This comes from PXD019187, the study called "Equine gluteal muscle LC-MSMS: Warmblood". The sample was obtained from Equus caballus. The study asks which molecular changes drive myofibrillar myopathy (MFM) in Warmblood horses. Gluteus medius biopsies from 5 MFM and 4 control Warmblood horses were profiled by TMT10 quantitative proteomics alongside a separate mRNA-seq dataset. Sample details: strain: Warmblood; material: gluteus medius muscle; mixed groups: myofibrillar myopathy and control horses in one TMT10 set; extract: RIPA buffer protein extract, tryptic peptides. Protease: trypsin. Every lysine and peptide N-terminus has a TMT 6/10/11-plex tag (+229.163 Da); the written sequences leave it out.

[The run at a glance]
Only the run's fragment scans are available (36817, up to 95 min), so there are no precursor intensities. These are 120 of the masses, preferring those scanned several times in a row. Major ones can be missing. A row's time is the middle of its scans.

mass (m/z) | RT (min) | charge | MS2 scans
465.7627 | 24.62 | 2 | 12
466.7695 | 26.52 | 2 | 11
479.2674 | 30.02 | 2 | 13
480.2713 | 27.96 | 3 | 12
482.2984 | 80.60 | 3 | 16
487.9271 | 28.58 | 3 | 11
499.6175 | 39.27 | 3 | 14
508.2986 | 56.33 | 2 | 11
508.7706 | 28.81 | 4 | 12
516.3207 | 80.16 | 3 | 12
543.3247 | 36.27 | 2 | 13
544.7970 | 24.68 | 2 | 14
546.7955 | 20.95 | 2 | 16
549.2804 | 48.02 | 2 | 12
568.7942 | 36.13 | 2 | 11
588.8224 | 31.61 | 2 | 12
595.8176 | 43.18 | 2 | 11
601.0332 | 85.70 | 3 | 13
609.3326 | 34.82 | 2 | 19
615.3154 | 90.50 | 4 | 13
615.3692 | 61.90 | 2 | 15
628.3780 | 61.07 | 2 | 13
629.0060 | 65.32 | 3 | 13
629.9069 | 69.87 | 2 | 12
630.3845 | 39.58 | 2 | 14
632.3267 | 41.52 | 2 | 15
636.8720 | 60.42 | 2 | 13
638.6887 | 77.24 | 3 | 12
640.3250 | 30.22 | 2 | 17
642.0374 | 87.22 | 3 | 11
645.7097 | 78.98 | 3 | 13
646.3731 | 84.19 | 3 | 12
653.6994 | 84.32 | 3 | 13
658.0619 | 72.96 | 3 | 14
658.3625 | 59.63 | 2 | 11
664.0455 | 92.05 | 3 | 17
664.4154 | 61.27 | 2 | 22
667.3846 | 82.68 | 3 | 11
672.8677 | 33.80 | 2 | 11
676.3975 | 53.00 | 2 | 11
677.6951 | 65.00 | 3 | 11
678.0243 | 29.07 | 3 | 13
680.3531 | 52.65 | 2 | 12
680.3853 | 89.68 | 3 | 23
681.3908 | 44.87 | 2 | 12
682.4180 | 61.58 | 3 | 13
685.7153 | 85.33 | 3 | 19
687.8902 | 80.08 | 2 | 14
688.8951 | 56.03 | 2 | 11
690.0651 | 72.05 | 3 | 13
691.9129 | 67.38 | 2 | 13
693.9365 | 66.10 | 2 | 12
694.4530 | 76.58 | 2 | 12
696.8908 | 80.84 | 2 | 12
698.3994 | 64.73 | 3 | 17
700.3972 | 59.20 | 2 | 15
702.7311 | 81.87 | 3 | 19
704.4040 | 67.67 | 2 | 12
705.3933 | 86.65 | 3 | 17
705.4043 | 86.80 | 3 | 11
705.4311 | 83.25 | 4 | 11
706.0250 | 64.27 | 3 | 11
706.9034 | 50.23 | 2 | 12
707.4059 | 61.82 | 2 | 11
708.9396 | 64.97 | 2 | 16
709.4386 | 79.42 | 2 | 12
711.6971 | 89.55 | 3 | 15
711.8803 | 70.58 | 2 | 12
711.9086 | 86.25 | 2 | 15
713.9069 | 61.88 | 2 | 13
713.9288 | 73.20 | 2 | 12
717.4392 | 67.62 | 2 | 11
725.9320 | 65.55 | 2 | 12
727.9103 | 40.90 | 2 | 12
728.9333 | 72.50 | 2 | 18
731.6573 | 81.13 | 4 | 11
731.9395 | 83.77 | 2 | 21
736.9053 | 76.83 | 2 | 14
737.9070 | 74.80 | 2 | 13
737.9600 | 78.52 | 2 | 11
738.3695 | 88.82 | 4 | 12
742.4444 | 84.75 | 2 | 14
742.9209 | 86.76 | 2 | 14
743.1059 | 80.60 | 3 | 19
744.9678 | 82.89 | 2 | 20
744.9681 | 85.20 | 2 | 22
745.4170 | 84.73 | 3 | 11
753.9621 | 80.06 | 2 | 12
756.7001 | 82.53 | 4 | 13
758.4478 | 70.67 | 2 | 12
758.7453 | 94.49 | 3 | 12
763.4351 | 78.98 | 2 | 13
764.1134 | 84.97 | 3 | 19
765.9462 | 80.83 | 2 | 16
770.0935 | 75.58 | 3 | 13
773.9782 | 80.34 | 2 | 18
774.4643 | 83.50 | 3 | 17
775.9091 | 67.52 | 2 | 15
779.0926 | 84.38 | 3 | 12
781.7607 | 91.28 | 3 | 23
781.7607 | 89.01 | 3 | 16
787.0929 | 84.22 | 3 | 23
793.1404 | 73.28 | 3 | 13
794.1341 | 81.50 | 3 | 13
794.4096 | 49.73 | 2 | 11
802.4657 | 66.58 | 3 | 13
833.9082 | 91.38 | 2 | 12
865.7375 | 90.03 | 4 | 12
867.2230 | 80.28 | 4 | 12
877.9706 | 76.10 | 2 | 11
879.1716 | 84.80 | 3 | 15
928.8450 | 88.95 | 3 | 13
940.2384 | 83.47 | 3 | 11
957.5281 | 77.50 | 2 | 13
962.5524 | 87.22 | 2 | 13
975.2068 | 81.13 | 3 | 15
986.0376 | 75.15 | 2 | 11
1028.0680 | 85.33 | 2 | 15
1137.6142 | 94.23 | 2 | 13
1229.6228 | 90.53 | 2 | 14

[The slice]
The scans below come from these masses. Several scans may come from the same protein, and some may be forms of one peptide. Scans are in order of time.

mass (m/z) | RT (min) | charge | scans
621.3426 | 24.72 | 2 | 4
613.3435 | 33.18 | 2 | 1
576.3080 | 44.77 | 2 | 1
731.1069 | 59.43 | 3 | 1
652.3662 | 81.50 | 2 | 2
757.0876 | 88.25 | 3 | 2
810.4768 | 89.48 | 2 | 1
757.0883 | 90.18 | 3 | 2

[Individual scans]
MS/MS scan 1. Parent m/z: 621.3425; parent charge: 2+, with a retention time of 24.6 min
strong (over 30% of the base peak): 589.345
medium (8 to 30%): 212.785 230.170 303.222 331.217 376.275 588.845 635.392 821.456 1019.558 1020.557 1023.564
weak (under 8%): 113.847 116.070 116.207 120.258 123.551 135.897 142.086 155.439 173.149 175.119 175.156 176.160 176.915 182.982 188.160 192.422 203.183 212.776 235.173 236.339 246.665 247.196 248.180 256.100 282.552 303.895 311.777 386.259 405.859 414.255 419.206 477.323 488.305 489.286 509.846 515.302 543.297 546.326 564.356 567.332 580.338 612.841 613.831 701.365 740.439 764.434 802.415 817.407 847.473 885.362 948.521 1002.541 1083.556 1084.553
Call: TM[Oxidation]EASTK (prob. 0.99)
Matched peaks: 376.275 y1 | 477.323 y2 | 564.356 y3 | 635.392 y4 | 764.434 y5 | 331.217 b1 | 847.473 y6-CH4SO | 414.255 b2-CH4SO | 543.297 b3-CH4SO | 701.365 b5-CH4SO | 802.415 b6-CH4SO | 303.222 a1 | 589.345 p-CH4SO²⁺ | 230.170 whole tag

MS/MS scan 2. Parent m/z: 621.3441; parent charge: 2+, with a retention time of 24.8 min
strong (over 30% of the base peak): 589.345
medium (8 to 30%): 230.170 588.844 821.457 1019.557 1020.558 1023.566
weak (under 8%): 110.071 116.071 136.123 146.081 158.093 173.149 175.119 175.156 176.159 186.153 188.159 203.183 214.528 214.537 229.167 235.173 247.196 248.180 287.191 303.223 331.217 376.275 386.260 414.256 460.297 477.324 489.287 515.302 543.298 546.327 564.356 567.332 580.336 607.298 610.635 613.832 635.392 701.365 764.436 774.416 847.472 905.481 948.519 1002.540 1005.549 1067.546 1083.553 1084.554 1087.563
The same precursor as scan 1 and at about the same time. Shared peaks include that scan's b1, y1, y2, y3, y4 and y5.
Call: TM[Oxidation]EASTK (prob. 0.90)
Matched peaks: 376.275 y1 | 477.324 y2 | 564.356 y3 | 635.392 y4 | 764.436 y5 | 331.217 b1 | 607.298 b3 | 460.297 y2-NH3 | 847.472 y6-CH4SO | 414.256 b2-CH4SO | 543.298 b3-CH4SO | 701.365 b5-CH4SO | 303.223 a1 | 589.345 p-CH4SO²⁺ | 230.170 whole tag

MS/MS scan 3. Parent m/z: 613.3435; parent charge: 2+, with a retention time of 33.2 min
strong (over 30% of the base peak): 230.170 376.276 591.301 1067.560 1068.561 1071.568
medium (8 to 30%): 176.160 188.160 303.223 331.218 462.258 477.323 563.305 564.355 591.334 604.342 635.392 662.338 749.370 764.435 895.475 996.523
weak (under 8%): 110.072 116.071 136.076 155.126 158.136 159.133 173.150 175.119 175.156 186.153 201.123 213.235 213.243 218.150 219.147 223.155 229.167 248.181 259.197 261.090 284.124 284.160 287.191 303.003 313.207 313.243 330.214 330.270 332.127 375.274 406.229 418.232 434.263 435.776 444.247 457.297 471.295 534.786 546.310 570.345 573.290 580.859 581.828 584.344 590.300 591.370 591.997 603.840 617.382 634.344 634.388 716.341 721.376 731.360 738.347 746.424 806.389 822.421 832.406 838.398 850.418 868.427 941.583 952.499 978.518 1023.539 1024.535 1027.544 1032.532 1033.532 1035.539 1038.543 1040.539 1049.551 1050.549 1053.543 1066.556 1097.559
Against scan 1, this peptide measures about 16.00 Da lighter. Recurring here: that scan's b1, y1, y2, y3, y4 and y5.
Call: TMEASTK (prob. 0.99)
Matched peaks: 376.276 y1 | 477.323 y2 | 564.355 y3 | 635.392 y4 | 764.435 y5 | 895.475 y6 | 331.218 b1 | 462.258 b2 | 591.301 b3 | 662.338 b4 | 749.370 b5 | 850.418 b6 | 617.382 y4-H2O | 746.424 y5-H2O | 444.247 b2-H2O | 573.290 b3-H2O | 731.360 b5-H2O | 832.406 b6-H2O | 303.223 a1 | 434.263 a2 | 563.305 a3 | 634.344 a4 | 721.376 a5 | 822.421 a6 | 604.342 p-H2O²⁺ | 332.127 internal-MEA | 230.170 whole tag

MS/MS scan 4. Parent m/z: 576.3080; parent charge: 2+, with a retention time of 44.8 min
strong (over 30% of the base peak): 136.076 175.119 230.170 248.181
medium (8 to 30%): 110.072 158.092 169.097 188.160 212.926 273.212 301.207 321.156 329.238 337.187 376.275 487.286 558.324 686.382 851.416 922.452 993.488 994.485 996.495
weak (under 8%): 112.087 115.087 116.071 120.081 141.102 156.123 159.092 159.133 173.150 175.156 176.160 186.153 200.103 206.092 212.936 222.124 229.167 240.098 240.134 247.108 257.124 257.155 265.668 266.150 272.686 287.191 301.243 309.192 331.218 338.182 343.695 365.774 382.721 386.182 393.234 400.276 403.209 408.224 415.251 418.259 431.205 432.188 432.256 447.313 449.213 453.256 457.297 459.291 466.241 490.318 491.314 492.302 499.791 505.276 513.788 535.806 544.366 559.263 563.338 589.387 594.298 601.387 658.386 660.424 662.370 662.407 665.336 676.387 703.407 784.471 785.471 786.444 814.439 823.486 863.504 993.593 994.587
Call: AWAQQYR (prob. 0.99)
Matched peaks: 175.119 y1 | 338.182 y2 | 466.241 y3 | 594.298 y4 | 665.336 y5 | 851.416 y6 | 301.207 b1 | 487.286 b2 | 558.324 b3 | 686.382 b4 | 814.439 b5 | 158.092 y1-NH3 | 321.156 y2-NH3 | 449.213 y3-NH3 | 273.212 a1 | 459.291 a2 | 658.386 a4 | 786.444 a5 | 386.182 internal-WAQ | 112.087 imm. R-NH3 | 136.076 imm. Y | 159.092 imm. W | 230.170 whole tag

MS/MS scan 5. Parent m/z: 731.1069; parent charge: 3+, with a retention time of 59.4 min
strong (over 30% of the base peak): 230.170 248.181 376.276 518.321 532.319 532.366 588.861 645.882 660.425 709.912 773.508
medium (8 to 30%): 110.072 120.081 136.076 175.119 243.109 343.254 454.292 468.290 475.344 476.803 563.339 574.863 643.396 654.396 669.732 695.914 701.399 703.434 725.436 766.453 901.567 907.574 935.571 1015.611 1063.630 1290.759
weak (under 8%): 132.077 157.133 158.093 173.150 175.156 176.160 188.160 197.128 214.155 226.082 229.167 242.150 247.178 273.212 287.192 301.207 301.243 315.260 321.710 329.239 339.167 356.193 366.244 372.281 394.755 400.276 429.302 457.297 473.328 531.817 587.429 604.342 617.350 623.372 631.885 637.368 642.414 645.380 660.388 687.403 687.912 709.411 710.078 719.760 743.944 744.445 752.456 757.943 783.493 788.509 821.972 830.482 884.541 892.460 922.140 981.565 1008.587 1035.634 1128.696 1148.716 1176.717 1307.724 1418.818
Call: KGSGFQLNQLQGVK (prob. 0.99)
Matched peaks: 376.276 y1 | 475.344 y2 | 532.366 y3 | 660.425 y4 | 773.508 y5 | 901.567 y6 | 1015.611 y7 | 1128.696 y8 | 587.429 b1 | 366.244 b3²⁺ | 788.509 b4 | 394.755 b4²⁺ | 935.571 b5 | 468.290 b5²⁺ | 1063.630 b6 | 532.319 b6²⁺ | 1176.717 b7 | 588.861 b7²⁺ | 1290.759 b8 | 645.882 b8²⁺ | 1418.818 b9 | 709.912 b9²⁺ | 766.453 b10²⁺ | 830.482 b11²⁺ | 642.414 y4-H2O | 643.396 y4-NH3 | 884.541 y6-NH3 | 637.368 b8-NH3²⁺ | 701.399 b9-NH3²⁺ | 757.943 b10-NH3²⁺ | 821.972 b11-NH3²⁺ | 907.574 a5 | 1035.634 a6 | 1148.716 a7 | 725.436 p-NH3³⁺ | 214.155 internal-QL-CO | 242.150 internal-QL | 243.109 internal-NQ | 356.193 internal-QLN | 120.081 imm. F | 230.170 whole tag

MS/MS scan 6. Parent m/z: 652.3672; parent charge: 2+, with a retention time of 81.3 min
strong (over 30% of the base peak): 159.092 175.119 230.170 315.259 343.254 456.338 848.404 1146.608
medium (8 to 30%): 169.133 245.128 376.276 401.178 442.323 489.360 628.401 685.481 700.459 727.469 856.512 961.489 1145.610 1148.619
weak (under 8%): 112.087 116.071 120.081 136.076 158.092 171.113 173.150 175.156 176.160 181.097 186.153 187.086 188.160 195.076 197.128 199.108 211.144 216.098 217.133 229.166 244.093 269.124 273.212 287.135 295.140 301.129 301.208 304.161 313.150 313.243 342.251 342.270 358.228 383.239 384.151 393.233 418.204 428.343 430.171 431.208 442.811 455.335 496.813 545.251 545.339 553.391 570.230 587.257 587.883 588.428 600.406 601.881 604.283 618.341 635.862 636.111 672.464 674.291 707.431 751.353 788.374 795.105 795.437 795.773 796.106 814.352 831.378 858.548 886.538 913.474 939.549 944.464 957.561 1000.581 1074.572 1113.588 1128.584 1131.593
Call: LLPFWNER (prob. 0.99)
Matched peaks: 175.119 y1 | 304.161 y2 | 418.204 y3 | 604.283 y4 | 751.353 y5 | 848.404 y6 | 961.489 y7 | 343.254 b1 | 456.338 b2 | 553.391 b3 | 700.459 b4 | 886.538 b5 | 1000.581 b6 | 158.092 y1-NH3 | 287.135 y2-NH3 | 401.178 y3-NH3 | 587.257 y4-NH3 | 831.378 y6-NH3 | 944.464 y7-NH3 | 315.259 a1 | 428.343 a2 | 672.464 a4 | 858.548 a5 | 211.144 internal-LP | 216.098 internal-NE-CO | 217.133 internal-PF-CO | 244.093 internal-NE | 245.128 internal-PF | 301.129 internal-WN | 430.171 internal-WNE | 431.208 internal-PFW | 545.251 internal-PFWN | 674.291 internal-PFWNE | 112.087 imm. R-NH3 | 120.081 imm. F | 159.092 imm. W | 230.170 whole tag
Another precursor seems to contribute: LVWVETPTNPVLK [z=3] - 376.276 y1 | 442.323 b2 | 489.360 y2 | 588.428 y3 | 628.401 b3 | 685.481 y4 | 727.469 b4 | 856.512 b5 | 957.561 b6

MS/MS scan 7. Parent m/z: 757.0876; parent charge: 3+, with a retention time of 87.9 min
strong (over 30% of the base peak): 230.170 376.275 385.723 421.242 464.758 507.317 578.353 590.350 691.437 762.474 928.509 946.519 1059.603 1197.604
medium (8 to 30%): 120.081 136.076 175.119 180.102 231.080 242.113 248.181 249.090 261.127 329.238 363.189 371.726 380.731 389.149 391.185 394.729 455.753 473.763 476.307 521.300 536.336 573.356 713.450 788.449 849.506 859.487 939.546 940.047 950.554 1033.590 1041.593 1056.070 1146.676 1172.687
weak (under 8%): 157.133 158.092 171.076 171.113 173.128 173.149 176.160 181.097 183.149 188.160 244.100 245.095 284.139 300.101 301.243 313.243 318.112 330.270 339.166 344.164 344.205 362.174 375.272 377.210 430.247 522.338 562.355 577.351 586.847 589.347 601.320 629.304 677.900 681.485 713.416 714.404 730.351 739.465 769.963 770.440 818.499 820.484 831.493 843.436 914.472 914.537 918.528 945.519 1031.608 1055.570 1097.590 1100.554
Call: VFNPTASIIM[Oxidation]TSALAMK (prob. 0.99)
Matched peaks: 376.275 y1 | 507.317 y2 | 578.353 y3 | 691.437 y4 | 762.474 y5 | 849.506 y6 | 950.554 y7 | 1097.590 y8 | 329.238 b1 | 476.307 b2 | 590.350 b3 | 788.449 b5 | 859.487 b6 | 946.519 b7 | 1059.603 b8 | 1172.687 b9 | 831.493 y6-H2O | 1033.590 y8-CH4SO | 1146.676 y9-CH4SO | 770.440 b5-H2O | 928.509 b7-H2O | 1041.593 b8-H2O | 301.243 a1 | 562.355 a3 | 918.528 a7 | 1031.608 a8 | 231.080 internal-M[Oxidation]T-H2O | 249.090 internal-M[Oxidation]T | 261.127 internal-IM[Oxidation] | 344.164 internal-IM[Oxidation]T-H2O | 362.174 internal-IM[Oxidation]T | 120.081 imm. F | 230.170 whole tag

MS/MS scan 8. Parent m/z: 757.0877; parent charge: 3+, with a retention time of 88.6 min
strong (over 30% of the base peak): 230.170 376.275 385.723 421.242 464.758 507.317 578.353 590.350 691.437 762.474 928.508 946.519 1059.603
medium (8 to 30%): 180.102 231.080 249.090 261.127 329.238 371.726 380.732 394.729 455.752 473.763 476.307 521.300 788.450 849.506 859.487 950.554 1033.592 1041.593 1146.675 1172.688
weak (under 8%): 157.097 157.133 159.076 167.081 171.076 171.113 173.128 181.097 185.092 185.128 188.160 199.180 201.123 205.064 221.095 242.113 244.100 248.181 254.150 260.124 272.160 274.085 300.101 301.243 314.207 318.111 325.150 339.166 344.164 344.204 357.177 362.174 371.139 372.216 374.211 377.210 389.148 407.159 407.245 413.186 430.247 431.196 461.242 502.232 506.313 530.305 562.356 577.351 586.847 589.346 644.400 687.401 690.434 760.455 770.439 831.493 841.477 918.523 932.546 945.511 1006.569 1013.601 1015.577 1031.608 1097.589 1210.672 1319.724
Same precursor as scan 7. Recurring here: scan 7's y1, y2, y3, y4, y5, y6, y7 and y8.
Call: VFNPTASIIM[Oxidation]TSALAMK (prob. 0.99)
Matched peaks: 376.275 y1 | 507.317 y2 | 578.353 y3 | 691.437 y4 | 762.474 y5 | 849.506 y6 | 950.554 y7 | 1097.589 y8 | 1210.672 y9 | 329.238 b1 | 476.307 b2 | 590.350 b3 | 687.401 b4 | 788.450 b5 | 859.487 b6 | 946.519 b7 | 1059.603 b8 | 1172.688 b9 | 1319.724 b10 | 831.493 y6-H2O | 932.546 y7-H2O | 1033.592 y8-CH4SO | 1146.675 y9-CH4SO | 770.439 b5-H2O | 841.477 b6-H2O | 928.508 b7-H2O | 1041.593 b8-H2O | 301.243 a1 | 562.356 a3 | 760.455 a5 | 918.523 a7 | 1031.608 a8 | 157.133 internal-AL-CO | 159.076 internal-AS | 173.128 internal-SI-CO | 185.128 internal-AL | 201.123 internal-SI | 221.095 internal-M[Oxidation]T-CO | 231.080 internal-M[Oxidation]T-H2O | 242.113 internal-TAS-H2O | 249.090 internal-M[Oxidation]T | 254.150 internal-ASI-H2O | 260.124 internal-TAS | 261.127 internal-IM[Oxidation] | 272.160 internal-ASI | 314.207 internal-SII | 344.164 internal-IM[Oxidation]T-H2O | 357.177 internal-PTAS | 362.174 internal-IM[Oxidation]T | 374.211 internal-IIM[Oxidation] | 407.159 internal-M[Oxidation]TSA | 461.242 internal-SIIM[Oxidation] | 230.170 whole tag

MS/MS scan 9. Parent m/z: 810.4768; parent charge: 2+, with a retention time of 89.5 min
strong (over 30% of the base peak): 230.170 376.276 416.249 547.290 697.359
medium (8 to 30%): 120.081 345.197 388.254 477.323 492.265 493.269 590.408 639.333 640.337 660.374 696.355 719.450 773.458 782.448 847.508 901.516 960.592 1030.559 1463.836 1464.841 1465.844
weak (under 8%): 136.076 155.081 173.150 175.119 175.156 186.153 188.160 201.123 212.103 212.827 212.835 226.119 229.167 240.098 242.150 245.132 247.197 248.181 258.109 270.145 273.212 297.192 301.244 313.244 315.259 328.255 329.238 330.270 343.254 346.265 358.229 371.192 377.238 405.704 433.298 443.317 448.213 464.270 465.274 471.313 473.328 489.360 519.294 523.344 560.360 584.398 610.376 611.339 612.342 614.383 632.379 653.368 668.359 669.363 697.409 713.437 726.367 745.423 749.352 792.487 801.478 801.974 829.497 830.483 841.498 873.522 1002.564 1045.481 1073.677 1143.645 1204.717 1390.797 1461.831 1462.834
Call: WMIIQELTK (prob. 0.99)
Matched peaks: 376.276 y1 | 477.323 y2 | 590.408 y3 | 719.450 y4 | 847.508 y5 | 960.592 y6 | 1073.677 y7 | 1204.717 y8 | 416.249 b1 | 547.290 b2 | 660.374 b3 | 773.458 b4 | 901.516 b5 | 1030.559 b6 | 1143.645 b7 | 829.497 y5-H2O | 830.483 y5-NH3 | 388.254 a1 | 519.294 a2 | 632.379 a3 | 873.522 a5 | 1002.564 a6 | 801.478 p-H2O²⁺ | 801.974 p-NH3²⁺ | 371.192 internal-IQE | 230.170 whole tag

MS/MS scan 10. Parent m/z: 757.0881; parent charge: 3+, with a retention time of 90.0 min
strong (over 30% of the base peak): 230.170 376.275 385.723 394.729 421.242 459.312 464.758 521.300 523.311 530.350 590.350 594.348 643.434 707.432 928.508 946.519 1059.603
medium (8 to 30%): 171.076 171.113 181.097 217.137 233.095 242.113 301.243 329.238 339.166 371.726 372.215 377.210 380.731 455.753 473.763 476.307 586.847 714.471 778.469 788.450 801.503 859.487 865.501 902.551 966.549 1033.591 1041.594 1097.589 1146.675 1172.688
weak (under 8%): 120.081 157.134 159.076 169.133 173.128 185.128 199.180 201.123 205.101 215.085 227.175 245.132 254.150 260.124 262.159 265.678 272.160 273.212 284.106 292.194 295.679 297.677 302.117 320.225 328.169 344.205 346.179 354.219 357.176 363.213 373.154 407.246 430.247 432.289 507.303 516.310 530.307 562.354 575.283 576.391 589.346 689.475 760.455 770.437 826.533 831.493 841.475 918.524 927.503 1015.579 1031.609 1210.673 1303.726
The same precursor as scan 8. A modification may sit on another residue here, which would move the fragments between the two sites. Shared peaks include that scan's b5, b6, b7, b8, b9, y1, y8 and y9.
Call: VFNPTASIIMTSALAM[Oxidation]K (prob. 0.99)
Matched peaks: 376.275 y1 | 523.311 y2 | 262.159 y2²⁺ | 594.348 y3 | 297.677 y3²⁺ | 707.432 y4 | 354.219 y4²⁺ | 778.469 y5 | 865.501 y6 | 966.549 y7 | 1097.589 y8 | 1210.673 y9 | 329.238 b1 | 476.307 b2 | 590.350 b3 | 788.450 b5 | 859.487 b6 | 946.519 b7 | 1059.603 b8 | 1172.688 b9 | 1303.726 b10 | 459.312 y2-CH4SO | 530.350 y3-CH4SO | 265.678 y3-CH4SO²⁺ | 643.434 y4-CH4SO | 714.471 y5-CH4SO | 801.503 y6-CH4SO | 902.551 y7-CH4SO | 1033.591 y8-CH4SO | 1146.675 y9-CH4SO | 770.437 b5-H2O | 841.475 b6-H2O | 928.508 b7-H2O | 1041.594 b8-H2O | 301.243 a1 | 562.354 a3 | 760.455 a5 | 831.493 a6 | 918.524 a7 | 1031.609 a8 | 157.134 internal-AL-CO | 159.076 internal-AS | 173.128 internal-SI-CO | 185.128 internal-AL | 199.180 internal-II-CO | 201.123 internal-SI | 205.101 internal-MT-CO | 215.085 internal-MT-H2O | 217.137 internal-IM-CO | 227.175 internal-II | 233.095 internal-MT | 242.113 internal-TAS-H2O | 245.132 internal-IM | 254.150 internal-ASI-H2O | 260.124 internal-TAS | 272.160 internal-ASI | 328.169 internal-IMT-H2O | 346.179 internal-IMT | 357.176 internal-PTAS | 120.081 imm. F | 230.170 whole tag

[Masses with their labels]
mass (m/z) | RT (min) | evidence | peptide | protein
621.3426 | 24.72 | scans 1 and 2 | TM[Oxidation]EASTK | MT-ND2
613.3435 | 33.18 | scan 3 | TMEASTK | MT-ND2
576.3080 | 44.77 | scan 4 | AWAQQYR | TMEM143
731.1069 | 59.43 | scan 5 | KGSGFQLNQLQGVK | LTF
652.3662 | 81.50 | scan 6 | LLPFWNER | BPGM
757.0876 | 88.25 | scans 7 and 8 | VFNPTASIIM[Oxidation]TSALAMK | MT-ND2
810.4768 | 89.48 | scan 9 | WMIIQELTK | MT-ND2
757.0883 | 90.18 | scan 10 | VFNPTASIIMTSALAM[Oxidation]K | MT-ND2

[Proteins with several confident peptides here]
- Scans 1, 2, 3, 7, 8, 9 and 10: 3 peptides of NADH-ubiquinone oxidoreductase chain 2 (MT-ND2, P48653). These scans cover residues 52-58, 89-105 and 264-272 of its 346 residues.